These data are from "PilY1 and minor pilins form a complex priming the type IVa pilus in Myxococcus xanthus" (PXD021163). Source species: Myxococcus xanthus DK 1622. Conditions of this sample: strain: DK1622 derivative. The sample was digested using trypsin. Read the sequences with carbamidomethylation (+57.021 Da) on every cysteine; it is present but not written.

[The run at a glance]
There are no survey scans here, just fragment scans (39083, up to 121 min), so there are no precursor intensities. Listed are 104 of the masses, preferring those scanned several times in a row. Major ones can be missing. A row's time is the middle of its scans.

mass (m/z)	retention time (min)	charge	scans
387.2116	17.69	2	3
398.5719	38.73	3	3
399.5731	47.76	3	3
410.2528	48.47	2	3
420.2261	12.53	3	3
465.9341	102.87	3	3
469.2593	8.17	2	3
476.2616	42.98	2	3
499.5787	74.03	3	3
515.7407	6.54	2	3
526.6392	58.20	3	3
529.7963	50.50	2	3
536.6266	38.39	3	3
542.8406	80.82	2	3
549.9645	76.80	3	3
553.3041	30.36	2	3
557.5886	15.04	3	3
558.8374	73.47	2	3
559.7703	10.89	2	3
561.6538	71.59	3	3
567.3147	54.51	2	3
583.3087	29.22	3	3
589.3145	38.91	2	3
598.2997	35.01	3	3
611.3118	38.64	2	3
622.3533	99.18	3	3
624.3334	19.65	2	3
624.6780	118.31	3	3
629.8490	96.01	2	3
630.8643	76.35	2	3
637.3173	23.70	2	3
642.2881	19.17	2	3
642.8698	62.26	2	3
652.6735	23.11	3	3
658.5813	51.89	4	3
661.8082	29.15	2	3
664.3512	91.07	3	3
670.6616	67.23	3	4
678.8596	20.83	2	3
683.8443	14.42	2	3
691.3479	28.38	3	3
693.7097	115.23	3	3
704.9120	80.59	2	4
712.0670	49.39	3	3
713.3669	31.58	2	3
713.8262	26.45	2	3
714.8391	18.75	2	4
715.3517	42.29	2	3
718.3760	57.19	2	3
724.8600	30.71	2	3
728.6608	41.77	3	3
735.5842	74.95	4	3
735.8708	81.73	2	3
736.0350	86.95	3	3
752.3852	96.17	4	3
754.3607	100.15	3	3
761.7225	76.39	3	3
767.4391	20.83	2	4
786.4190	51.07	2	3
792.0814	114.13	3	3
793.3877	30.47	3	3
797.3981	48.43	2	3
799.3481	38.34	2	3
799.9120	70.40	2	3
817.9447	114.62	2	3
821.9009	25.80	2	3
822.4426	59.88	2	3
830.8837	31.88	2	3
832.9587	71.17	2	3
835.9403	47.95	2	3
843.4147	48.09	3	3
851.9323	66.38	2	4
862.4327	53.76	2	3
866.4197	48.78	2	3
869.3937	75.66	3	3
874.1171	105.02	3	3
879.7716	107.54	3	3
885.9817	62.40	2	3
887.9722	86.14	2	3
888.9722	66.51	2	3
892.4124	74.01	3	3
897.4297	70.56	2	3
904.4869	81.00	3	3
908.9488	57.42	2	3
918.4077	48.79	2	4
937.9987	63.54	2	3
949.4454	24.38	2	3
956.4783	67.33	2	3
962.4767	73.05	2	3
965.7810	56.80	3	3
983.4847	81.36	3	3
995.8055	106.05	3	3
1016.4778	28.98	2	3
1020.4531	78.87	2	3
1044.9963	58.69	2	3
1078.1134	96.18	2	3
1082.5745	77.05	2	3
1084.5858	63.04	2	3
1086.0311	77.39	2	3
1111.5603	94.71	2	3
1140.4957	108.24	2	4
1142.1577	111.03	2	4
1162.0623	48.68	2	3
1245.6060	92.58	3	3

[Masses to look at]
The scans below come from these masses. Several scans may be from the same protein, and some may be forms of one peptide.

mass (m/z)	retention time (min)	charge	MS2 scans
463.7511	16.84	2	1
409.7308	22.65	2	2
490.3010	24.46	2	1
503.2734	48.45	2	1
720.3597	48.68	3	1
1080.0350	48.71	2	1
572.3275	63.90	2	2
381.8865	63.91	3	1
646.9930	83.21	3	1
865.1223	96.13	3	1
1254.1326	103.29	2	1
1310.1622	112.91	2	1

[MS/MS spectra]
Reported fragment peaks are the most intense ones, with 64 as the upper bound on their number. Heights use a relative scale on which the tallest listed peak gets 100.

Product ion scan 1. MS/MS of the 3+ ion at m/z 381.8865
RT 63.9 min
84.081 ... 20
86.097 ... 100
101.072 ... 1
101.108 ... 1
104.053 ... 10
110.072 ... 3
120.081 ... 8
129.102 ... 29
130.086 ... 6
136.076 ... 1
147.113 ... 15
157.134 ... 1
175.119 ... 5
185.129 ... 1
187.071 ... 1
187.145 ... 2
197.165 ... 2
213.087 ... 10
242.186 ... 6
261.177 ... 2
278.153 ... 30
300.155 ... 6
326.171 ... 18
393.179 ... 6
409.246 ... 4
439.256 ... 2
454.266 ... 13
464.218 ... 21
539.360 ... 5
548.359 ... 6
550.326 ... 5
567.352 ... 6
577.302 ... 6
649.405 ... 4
Call: KLPDILADMK [confident, 99%]
Protein: Glycerol-3-phosphate dehydrogenase [NAD(P)+] (gpsA, Q1DCL2)
Assigned peaks: 147.113 is y1, 278.153 is y2, 393.179 is y3, 464.218 is y4, 577.302 is y5, 242.186 is b2, 454.266 is b4, 567.352 is b5, 129.102 is y1-18, 130.086 is y1-17, 550.326 is b5-17, 101.108 is a1, 157.134 is internal LA-28, 185.129 is internal LA, 187.071 is internal AD, 213.087 is internal PD, 300.155 is internal LAD, 326.171 is internal LPD, 439.256 is internal LPDI, 84.081 is imm(K-17), 86.097 is imm(L/I), 104.053 is imm(M)

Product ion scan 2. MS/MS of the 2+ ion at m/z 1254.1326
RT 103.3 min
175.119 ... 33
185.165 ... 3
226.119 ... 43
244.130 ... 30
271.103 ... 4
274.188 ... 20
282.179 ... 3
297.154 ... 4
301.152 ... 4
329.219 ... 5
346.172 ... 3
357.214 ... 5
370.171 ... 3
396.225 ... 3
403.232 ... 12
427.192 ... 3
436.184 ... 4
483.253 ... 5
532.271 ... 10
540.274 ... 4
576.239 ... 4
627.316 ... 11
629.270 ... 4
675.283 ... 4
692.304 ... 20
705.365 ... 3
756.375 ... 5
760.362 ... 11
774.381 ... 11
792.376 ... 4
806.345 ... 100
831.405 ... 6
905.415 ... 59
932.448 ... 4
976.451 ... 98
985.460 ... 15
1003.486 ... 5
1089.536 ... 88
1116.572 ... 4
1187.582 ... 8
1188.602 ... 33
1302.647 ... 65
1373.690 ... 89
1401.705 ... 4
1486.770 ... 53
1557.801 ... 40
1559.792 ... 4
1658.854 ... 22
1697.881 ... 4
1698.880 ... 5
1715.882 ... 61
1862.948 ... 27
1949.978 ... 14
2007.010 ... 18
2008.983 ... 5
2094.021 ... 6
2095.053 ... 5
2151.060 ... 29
Call: GSVIGSGSFGTALANVLAVNCEEVR [confident, 99%]
Protein: Glycerol-3-phosphate dehydrogenase [NAD(P)+] (gpsA, Q1DCL2)
Assigned peaks: 175.119 is y1, 274.188 is y2, 403.232 is y3, 532.271 is y4, 692.304 is y5, 806.345 is y6, 905.415 is y7, 976.451 is y8, 1089.536 is y9, 1188.602 is y10, 1302.647 is y11, 1373.690 is y12, 1486.770 is y13, 1557.801 is y14, 1658.854 is y15, 1715.882 is y16, 1862.948 is y17, 1949.978 is y18, 2007.010 is y19, 2094.021 is y20, 2151.060 is y21, 244.130 is b3, 357.214 is b4, 675.283 is y5-17, 1697.881 is y16-18, 226.119 is b3-18, 396.225 is b5-18, 483.253 is b6-18, 540.274 is b7-18, 627.316 is b8-18, 774.381 is b9-18, 831.405 is b10-18, 932.448 is b11-18, 1003.486 is b12-18, 1116.572 is b13-18, 1401.705 is b16-17, 329.219 is a4, 1698.880 is y16-18 iso1

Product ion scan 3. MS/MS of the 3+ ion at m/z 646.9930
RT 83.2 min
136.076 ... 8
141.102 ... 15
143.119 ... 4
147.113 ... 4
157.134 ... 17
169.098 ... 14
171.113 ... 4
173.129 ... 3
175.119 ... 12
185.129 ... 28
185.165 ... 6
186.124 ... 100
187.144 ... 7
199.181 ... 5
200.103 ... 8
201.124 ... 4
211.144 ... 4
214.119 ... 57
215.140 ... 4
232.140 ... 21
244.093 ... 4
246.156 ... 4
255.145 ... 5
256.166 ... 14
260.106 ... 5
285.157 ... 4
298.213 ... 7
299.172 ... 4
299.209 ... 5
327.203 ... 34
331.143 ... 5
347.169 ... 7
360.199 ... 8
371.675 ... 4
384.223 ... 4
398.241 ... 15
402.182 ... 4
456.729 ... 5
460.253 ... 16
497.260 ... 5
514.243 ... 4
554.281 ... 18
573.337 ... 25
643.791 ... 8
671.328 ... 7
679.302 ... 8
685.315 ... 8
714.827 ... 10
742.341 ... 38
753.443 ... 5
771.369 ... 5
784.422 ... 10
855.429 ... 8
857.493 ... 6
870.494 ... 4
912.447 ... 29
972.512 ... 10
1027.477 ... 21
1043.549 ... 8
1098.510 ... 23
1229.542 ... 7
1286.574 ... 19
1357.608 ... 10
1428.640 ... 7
Call: NVIAIAAGMADGLGMGHNAR [confident, 99%]
Protein: Glycerol-3-phosphate dehydrogenase [NAD(P)+] (gpsA, Q1DCL2)
Assigned peaks: 175.119 is y1, 246.156 is y2, 360.199 is y3, 497.260 is y4, 554.281 is y5, 685.315 is y6, 742.341 is y7, 371.675 is y7^2, 855.429 is y8, 912.447 is y9, 456.729 is y9^2, 1027.477 is y10, 514.243 is y10^2, 1098.510 is y11, 1229.542 is y12, 1286.574 is y13, 643.791 is y13^2, 1357.608 is y14, 679.302 is y14^2, 1428.640 is y15, 714.827 is y15^2, 771.369 is y16^2, 214.119 is b2, 327.203 is b3, 398.241 is b4, 186.124 is a2, 299.209 is a3, 143.119 is internal GL-28, 157.134 is internal IA-28, 171.113 is internal GL, 185.129 is internal IA, 200.103 is internal AAG, 244.093 is internal ADG, 256.166 is internal AIA, 260.106 is internal AGM, 298.213 is internal IAI, 331.143 is internal AAGM

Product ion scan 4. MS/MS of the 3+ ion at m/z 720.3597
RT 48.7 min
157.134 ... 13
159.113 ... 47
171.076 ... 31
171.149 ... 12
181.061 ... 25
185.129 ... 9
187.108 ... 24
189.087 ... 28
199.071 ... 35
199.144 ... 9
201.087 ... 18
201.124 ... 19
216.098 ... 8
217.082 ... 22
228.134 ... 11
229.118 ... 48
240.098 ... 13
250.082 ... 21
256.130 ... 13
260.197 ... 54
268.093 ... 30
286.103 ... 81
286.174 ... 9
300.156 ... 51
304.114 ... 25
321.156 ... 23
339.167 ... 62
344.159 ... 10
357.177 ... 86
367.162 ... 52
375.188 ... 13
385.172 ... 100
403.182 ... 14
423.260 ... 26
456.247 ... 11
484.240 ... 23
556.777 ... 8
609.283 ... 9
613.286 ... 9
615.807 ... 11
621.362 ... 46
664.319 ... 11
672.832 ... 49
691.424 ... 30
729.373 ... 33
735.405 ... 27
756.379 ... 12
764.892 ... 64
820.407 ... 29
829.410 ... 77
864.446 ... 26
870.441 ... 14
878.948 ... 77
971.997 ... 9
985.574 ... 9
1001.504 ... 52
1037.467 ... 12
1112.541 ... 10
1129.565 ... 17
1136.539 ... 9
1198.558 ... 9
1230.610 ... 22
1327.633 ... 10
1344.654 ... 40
Call: ESSVVEAINTQHENPTYLK [confident, 99%]
Protein: Glycerol-3-phosphate dehydrogenase [NAD(P)+] (gpsA, Q1DCL2)
Assigned peaks: 260.197 is y2, 423.260 is y3, 621.362 is y5, 735.405 is y6, 864.446 is y7, 1001.504 is y8, 1129.565 is y9, 1230.610 is y10, 615.807 is y10^2, 1344.654 is y11, 672.832 is y11^2, 729.373 is y12^2, 764.892 is y13^2, 829.410 is y14^2, 878.948 is y15^2, 971.997 is y17^2, 217.082 is b2, 304.114 is b3, 403.182 is b4, 1112.541 is y9-17, 556.777 is y9-17^2, 1327.633 is y11-17, 664.319 is y11-17^2, 756.379 is y13-17^2, 820.407 is y14-18^2, 870.441 is y15-17^2, 199.071 is b2-18, 286.103 is b3-18, 385.172 is b4-18, 484.240 is b5-18, 613.286 is b6-18, 189.087 is a2, 375.188 is a4, 157.134 is internal AI-28, 159.113 is internal SV-28, 171.149 is internal VV-28, 185.129 is internal AI, 187.108 is internal SV, 199.144 is internal VV, 201.087 is internal EA, 201.124 is internal VE-28, 216.098 is internal NT, 228.134 is internal IN, 229.118 is internal VE, 286.174 is internal SVV, 300.156 is internal VEA, 344.159 is internal NTQ

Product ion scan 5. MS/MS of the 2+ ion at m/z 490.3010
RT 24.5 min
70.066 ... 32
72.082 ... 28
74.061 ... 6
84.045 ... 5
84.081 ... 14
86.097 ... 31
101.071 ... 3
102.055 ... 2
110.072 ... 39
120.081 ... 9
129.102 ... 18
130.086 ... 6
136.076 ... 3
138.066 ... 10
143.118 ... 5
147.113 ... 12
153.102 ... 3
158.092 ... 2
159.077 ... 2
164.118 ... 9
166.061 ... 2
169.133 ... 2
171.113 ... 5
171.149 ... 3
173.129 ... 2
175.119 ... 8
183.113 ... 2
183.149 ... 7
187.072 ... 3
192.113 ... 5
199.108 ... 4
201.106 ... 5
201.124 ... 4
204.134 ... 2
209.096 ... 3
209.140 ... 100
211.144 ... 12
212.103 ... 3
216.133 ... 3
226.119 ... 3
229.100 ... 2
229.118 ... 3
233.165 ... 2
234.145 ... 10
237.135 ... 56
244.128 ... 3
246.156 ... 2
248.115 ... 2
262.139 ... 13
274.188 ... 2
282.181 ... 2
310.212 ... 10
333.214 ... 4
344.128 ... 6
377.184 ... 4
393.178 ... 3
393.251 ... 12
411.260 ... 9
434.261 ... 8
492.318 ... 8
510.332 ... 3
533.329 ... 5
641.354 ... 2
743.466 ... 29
Call: HVPIVTVSK [confident, 99%]
Protein: Glycerol-3-phosphate dehydrogenase [NAD(P)+] (gpsA, Q1DCL2)
Assigned peaks: 147.113 is y1, 234.145 is y2, 333.214 is y3, 434.261 is y4, 533.329 is y5, 743.466 is y7, 237.135 is b2, 129.102 is y1-18, 130.086 is y1-17, 216.133 is y2-18, 209.140 is a2, 173.129 is internal VT-28, 183.113 is internal VT-18, 183.149 is internal PI-28, 201.124 is internal VT, 211.144 is internal PI, 310.212 is internal VPI, 411.260 is internal PIVT, 510.332 is internal PIVTV, 70.066 is imm(P), 72.082 is imm(V), 74.061 is imm(T), 84.081 is imm(K-17), 86.097 is imm(L/I), 110.072 is imm(H)

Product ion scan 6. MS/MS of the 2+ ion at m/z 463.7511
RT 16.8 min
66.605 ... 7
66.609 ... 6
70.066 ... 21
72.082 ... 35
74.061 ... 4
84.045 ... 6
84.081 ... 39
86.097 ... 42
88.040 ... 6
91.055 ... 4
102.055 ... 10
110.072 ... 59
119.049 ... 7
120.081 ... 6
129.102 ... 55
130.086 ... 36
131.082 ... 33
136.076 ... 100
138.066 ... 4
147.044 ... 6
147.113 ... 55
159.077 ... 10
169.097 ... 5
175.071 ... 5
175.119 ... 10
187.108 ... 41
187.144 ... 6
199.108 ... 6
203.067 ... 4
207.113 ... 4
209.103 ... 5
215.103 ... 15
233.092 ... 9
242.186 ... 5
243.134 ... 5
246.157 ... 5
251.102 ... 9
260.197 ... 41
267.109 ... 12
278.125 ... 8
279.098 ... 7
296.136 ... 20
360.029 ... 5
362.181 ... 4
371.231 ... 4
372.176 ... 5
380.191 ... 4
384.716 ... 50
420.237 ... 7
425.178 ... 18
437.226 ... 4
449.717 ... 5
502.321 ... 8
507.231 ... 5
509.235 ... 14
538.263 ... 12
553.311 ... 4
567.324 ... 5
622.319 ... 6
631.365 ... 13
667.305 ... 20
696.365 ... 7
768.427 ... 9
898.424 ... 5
Call: SAHELELK [confident, 99%]
Protein: Glycerol-3-phosphate dehydrogenase [NAD(P)+] (gpsA, Q1DCL2)
Assigned peaks: 147.113 is y1, 260.197 is y2, 502.321 is y4, 631.365 is y5, 768.427 is y6, 384.716 is y6^2, 420.237 is y7^2, 159.077 is b2, 296.136 is b3, 425.178 is b4, 538.263 is b5, 667.305 is b6, 129.102 is y1-18, 130.086 is y1-17, 242.186 is y2-18, 371.231 is y3-18, 278.125 is b3-18, 131.082 is a2, 209.103 is internal AH, 243.134 is internal EL, 267.109 is internal HE, 362.181 is internal HEL-18, 372.176 is internal ELE, 380.191 is internal HEL, 509.235 is internal HELE, 84.045 is imm(E-18), 84.081 is imm(K-17), 86.097 is imm(L/I), 102.055 is imm(E), 110.072 is imm(H)

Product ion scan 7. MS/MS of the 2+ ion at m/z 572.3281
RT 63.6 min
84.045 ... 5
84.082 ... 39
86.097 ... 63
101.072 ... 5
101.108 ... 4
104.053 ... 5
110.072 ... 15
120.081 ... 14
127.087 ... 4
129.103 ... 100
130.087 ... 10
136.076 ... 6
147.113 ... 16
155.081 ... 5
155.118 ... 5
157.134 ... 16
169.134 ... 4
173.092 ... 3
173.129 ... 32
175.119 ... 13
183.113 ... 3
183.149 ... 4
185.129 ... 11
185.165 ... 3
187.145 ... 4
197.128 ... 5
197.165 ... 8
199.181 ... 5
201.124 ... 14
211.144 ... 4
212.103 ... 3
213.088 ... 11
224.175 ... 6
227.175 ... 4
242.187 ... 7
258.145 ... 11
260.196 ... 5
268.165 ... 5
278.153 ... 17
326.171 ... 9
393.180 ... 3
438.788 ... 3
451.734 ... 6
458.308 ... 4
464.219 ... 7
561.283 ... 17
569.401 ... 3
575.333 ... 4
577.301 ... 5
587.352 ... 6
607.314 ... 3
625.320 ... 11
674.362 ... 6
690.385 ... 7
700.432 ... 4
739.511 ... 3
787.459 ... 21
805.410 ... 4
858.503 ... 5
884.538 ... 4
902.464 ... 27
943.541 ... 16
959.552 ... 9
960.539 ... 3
Same neutral mass as scan 1, at another charge and at about the same time. Recurring here: that scan's b2, y1, y2, y3, y4 and y5.
Call: KLPDILADMK [confident, 99%]
Protein: Glycerol-3-phosphate dehydrogenase [NAD(P)+] (gpsA, Q1DCL2)
Assigned peaks: 147.113 is y1, 278.153 is y2, 393.180 is y3, 464.219 is y4, 577.301 is y5, 690.385 is y6, 805.410 is y7, 902.464 is y8, 451.734 is y8^2, 242.187 is b2, 129.103 is y1-18, 130.087 is y1-17, 224.175 is b2-18, 101.108 is a1, 326.171 is internal LPD, 625.320 is internal PDILAD, 84.082 is imm(K-17), 86.097 is imm(L/I), 104.053 is imm(M)

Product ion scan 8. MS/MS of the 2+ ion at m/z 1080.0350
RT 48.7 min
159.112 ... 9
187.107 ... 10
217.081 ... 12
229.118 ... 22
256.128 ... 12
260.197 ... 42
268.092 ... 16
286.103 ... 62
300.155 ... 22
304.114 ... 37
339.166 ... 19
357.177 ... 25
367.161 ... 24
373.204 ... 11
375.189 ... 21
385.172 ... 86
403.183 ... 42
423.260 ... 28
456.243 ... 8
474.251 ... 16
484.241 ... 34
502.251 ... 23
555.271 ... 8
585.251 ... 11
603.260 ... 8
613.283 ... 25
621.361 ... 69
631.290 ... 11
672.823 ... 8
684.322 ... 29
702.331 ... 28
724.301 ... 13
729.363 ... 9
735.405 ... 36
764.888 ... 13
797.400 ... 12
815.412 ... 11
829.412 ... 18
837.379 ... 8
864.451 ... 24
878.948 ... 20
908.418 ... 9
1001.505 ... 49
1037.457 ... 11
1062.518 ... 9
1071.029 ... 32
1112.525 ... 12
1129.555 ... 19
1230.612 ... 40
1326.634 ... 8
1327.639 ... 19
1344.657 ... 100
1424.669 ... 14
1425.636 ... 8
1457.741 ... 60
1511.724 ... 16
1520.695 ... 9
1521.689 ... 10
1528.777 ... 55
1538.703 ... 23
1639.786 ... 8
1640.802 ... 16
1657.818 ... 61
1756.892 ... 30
The same neutral mass as scan 4, in a different charge state and at about the same time. The peaks in common include that scan's y7, y8, y9, y10, y11, y13^2, y14^2 and y15^2.
Call: ESSVVEAINTQHENPTYLK [confident, 99%]
Protein: Glycerol-3-phosphate dehydrogenase [NAD(P)+] (gpsA, Q1DCL2)
Assigned peaks: 260.197 is y2, 423.260 is y3, 621.361 is y5, 735.405 is y6, 864.451 is y7, 1001.505 is y8, 1129.555 is y9, 1230.612 is y10, 1344.657 is y11, 1457.741 is y12, 1528.777 is y13, 764.888 is y13^2, 1657.818 is y14, 829.412 is y14^2, 1756.892 is y15, 878.948 is y15^2, 217.081 is b2, 304.114 is b3, 403.183 is b4, 502.251 is b5, 631.290 is b6, 702.331 is b7, 815.412 is b8, 1424.669 is b13, 1538.703 is b14, 1326.634 is y11-18, 1327.639 is y11-17, 1640.802 is y14-17, 286.103 is b3-18, 385.172 is b4-18, 484.241 is b5-18, 613.283 is b6-18, 684.322 is b7-18, 797.400 is b8-18, 1520.695 is b14-18, 1521.689 is b14-17, 375.189 is a4, 1071.029 is precursor-18^2, 159.112 is internal SV-28, 187.107 is internal SV, 229.118 is internal VE, 300.155 is internal VEA

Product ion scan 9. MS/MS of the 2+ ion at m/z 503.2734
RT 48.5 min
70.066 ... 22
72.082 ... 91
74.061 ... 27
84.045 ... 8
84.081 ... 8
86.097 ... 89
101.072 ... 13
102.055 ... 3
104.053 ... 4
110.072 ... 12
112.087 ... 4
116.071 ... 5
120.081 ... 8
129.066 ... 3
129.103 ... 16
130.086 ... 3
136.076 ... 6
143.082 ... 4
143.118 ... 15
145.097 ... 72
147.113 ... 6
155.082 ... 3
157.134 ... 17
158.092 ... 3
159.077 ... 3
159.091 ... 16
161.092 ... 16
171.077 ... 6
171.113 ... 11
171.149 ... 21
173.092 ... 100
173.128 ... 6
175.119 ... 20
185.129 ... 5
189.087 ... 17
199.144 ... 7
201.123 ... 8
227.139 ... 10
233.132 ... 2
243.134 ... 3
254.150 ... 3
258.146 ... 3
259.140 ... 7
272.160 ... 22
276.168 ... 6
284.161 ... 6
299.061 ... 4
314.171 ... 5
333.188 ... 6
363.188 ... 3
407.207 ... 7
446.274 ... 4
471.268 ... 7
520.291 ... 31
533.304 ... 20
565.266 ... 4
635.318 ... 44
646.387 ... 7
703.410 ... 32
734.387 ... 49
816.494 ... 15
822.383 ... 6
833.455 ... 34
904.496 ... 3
Call: TAVVDLMTR [confident, 99%]
Protein: Glycerol-3-phosphate dehydrogenase [NAD(P)+] (gpsA, Q1DCL2)
Assigned peaks: 175.119 is y1, 276.168 is y2, 407.207 is y3, 520.291 is y4, 635.318 is y5, 734.387 is y6, 833.455 is y7, 904.496 is y8, 173.092 is b2, 272.160 is b3, 158.092 is y1-17, 259.140 is y2-17, 155.082 is b2-18, 254.150 is b3-18, 74.061 is a1, 145.097 is a2, 143.118 is internal AV-28, 171.113 is internal AV, 171.149 is internal VV-28, 199.144 is internal VV, 314.171 is internal VVD, 72.082 is imm(V), 86.097 is imm(L/I), 104.053 is imm(M), 112.087 is imm(R-17)

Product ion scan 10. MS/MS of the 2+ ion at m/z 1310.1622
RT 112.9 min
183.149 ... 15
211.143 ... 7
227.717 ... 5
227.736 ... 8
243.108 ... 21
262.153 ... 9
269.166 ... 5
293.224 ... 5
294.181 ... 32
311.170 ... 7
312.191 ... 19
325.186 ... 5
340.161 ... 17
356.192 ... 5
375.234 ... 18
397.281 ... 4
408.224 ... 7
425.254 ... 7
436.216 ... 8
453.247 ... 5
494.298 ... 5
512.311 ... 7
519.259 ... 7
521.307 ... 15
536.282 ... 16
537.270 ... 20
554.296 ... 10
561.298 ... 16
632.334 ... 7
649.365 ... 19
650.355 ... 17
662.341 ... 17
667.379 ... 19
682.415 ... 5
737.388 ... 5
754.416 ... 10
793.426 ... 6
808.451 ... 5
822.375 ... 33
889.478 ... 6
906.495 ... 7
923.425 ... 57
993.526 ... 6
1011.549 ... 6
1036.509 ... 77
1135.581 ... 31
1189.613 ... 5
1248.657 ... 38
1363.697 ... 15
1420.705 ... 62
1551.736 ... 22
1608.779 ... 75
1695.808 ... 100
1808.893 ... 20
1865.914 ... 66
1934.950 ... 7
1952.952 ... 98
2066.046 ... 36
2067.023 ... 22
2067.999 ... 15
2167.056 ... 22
Call: GANPLTLSGLSGMGDLVLTCTGELSR [confident, 99%]
Protein: Glycerol-3-phosphate dehydrogenase [NAD(P)+] (gpsA, Q1DCL2)
Assigned peaks: 262.153 is y2, 375.234 is y3, 561.298 is y5, 662.341 is y6, 822.375 is y7, 923.425 is y8, 1036.509 is y9, 1135.581 is y10, 1248.657 is y11, 1363.697 is y12, 1420.705 is y13, 1551.736 is y14, 1608.779 is y15, 1695.808 is y16, 1808.893 is y17, 1865.914 is y18, 1952.952 is y19, 2066.046 is y20, 2167.056 is y21, 243.108 is b3, 340.161 is b4, 453.247 is b5, 554.296 is b6, 667.379 is b7, 754.416 is b8, 1011.549 is b11, 1934.950 is y19-18, 436.216 is b5-17, 536.282 is b6-18, 537.270 is b6-17, 649.365 is b7-18, 650.355 is b7-17, 737.388 is b8-17, 793.426 is b9-18, 906.495 is b10-18, 993.526 is b11-18, 425.254 is a5, 183.149 is internal PL-28, 211.143 is internal PL, 294.181 is internal PLT-18, 312.191 is internal PLT, 325.186 is internal NPL, 512.311 is internal PLTLS

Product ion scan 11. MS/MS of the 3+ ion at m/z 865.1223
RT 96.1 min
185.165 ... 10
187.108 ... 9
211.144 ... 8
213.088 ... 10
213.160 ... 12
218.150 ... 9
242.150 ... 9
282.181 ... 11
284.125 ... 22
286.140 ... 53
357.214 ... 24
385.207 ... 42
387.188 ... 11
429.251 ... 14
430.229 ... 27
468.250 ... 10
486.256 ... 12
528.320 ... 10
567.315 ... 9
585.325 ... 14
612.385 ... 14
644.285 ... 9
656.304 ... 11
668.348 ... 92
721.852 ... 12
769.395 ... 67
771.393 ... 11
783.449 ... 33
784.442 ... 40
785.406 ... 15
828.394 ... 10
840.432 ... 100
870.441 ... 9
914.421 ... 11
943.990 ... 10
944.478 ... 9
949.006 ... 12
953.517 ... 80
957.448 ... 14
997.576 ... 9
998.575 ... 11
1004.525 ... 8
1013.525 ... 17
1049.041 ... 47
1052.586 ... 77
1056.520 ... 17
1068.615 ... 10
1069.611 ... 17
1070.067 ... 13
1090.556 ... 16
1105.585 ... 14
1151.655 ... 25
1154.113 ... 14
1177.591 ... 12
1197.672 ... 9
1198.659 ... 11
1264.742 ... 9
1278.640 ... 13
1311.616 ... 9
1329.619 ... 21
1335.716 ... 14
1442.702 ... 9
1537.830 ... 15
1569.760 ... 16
Call: ATN[Deamidated]DLQEALVGSELVVLATPSHATR [tentative, 45%]; or ATNDLQ[Deamidated]EALVGSELVVLATPSHATR [doubtful, 25%]
The fragments leave the site open.
Protein: Glycerol-3-phosphate dehydrogenase [NAD(P)+] (gpsA, Q1DCL2), if the peptide is right
Assigned peaks for the leading candidate: 668.348 is y6, 769.395 is y7, 840.432 is y8, 953.517 is y9, 1052.586 is y10, 1151.655 is y11, 1264.742 is y12, 1537.830 is y15, 644.285 is b6, 957.448 is b9, 1056.520 is b10, 1329.619 is b13, 1442.702 is b14, 1311.616 is b13-18, 185.165 is internal LV-28, 213.160 is internal LV, 242.150 is internal LQ, 286.140 is internal TPS, 357.214 is internal LVGS, 387.188 is internal GSEL

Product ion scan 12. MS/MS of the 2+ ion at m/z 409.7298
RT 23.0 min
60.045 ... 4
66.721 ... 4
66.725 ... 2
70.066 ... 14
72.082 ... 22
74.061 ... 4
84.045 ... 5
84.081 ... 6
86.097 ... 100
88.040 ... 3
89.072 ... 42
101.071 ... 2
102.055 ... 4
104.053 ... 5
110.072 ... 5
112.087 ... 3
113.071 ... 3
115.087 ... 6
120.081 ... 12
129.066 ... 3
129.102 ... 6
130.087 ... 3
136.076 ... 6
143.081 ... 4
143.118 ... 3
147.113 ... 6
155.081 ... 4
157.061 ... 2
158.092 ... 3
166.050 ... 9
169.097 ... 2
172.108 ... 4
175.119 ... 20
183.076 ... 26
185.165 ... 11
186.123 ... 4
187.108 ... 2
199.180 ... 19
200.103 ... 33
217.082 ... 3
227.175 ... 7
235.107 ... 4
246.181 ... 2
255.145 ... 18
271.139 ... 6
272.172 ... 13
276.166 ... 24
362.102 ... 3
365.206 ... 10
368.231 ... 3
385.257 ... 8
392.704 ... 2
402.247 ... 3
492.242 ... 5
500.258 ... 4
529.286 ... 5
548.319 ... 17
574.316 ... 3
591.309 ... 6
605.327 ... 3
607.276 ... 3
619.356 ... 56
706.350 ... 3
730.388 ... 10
Call: AQAYLPR [confident, 99%]
Protein: Glycerol-3-phosphate dehydrogenase [NAD(P)+] (gpsA, Q1DCL2)
Assigned peaks: 175.119 is y1, 272.172 is y2, 385.257 is y3, 548.319 is y4, 619.356 is y5, 200.103 is b2, 271.139 is b3, 158.092 is y1-17, 255.145 is y2-17, 368.231 is y3-17, 730.388 is y6-17, 183.076 is b2-17, 172.108 is a2, 235.107 is internal AY, 70.066 is imm(P), 84.045 is imm(Q-17), 86.097 is imm(L/I), 101.071 is imm(Q), 112.087 is imm(R-17), 136.076 is imm(Y)

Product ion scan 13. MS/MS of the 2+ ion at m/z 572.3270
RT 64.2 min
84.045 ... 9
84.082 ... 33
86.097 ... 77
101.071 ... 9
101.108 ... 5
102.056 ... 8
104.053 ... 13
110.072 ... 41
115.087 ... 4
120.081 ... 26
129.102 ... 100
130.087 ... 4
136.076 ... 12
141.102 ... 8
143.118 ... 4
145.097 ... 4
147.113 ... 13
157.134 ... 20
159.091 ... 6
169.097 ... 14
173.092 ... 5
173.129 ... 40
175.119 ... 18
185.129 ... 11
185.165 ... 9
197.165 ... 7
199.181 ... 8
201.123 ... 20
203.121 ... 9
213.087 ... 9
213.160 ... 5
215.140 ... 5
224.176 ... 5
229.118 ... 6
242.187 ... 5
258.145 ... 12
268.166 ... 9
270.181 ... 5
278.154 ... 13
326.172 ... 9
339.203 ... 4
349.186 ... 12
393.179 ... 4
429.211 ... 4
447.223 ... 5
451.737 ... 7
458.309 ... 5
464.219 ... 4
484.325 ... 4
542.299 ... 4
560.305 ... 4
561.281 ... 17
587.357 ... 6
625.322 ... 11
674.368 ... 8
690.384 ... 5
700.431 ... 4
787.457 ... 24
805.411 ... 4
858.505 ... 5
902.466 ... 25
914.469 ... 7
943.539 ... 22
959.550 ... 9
The same neutral mass as scan 1, in a different charge state and at about the same time. Recurring here: scan 1's b2, y1, y2, y3 and y4.
Call: KLPDILADMK [confident, 99%]
Protein: Glycerol-3-phosphate dehydrogenase [NAD(P)+] (gpsA, Q1DCL2)
Assigned peaks: 147.113 is y1, 278.154 is y2, 393.179 is y3, 464.219 is y4, 690.384 is y6, 805.411 is y7, 902.466 is y8, 451.737 is y8^2, 242.187 is b2, 129.102 is y1-18, 130.087 is y1-17, 224.176 is b2-18, 101.108 is a1, 326.172 is internal LPD, 625.322 is internal PDILAD, 84.082 is imm(K-17), 86.097 is imm(L/I), 104.053 is imm(M)

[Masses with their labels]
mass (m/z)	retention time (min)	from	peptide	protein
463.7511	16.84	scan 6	SAHELELK	gpsA
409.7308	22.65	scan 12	AQAYLPR	gpsA
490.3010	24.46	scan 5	HVPIVTVSK	gpsA
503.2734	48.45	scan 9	TAVVDLMTR	gpsA
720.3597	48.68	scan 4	ESSVVEAINTQHENPTYLK	gpsA
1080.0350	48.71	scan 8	ESSVVEAINTQHENPTYLK	gpsA
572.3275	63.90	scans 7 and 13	KLPDILADMK	gpsA
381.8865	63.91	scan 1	KLPDILADMK	gpsA
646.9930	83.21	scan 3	NVIAIAAGMADGLGMGHNAR	gpsA
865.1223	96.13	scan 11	ATN[Deamidated]DLQEALVGSELVVLATPSHATR (only a guess)	gpsA, if the peptide is right
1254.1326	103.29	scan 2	GSVIGSGSFGTALANVLAVNCEEVR	gpsA
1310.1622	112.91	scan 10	GANPLTLSGLSGMGDLVLTCTGELSR	gpsA

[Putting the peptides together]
- Scans 1, 2, 3, 4, 5, 6, 7, 8, 9, 10, 12 and 13: 9 peptides of Glycerol-3-phosphate dehydrogenase [NAD(P)+] (gpsA, Q1DCL2). These scans cover residues 3-27, 32-50, 90-105, 192-211, 230-255, 268-277, 288-295 and 318-326 of its 335 residues. Scan 11 may belong here too.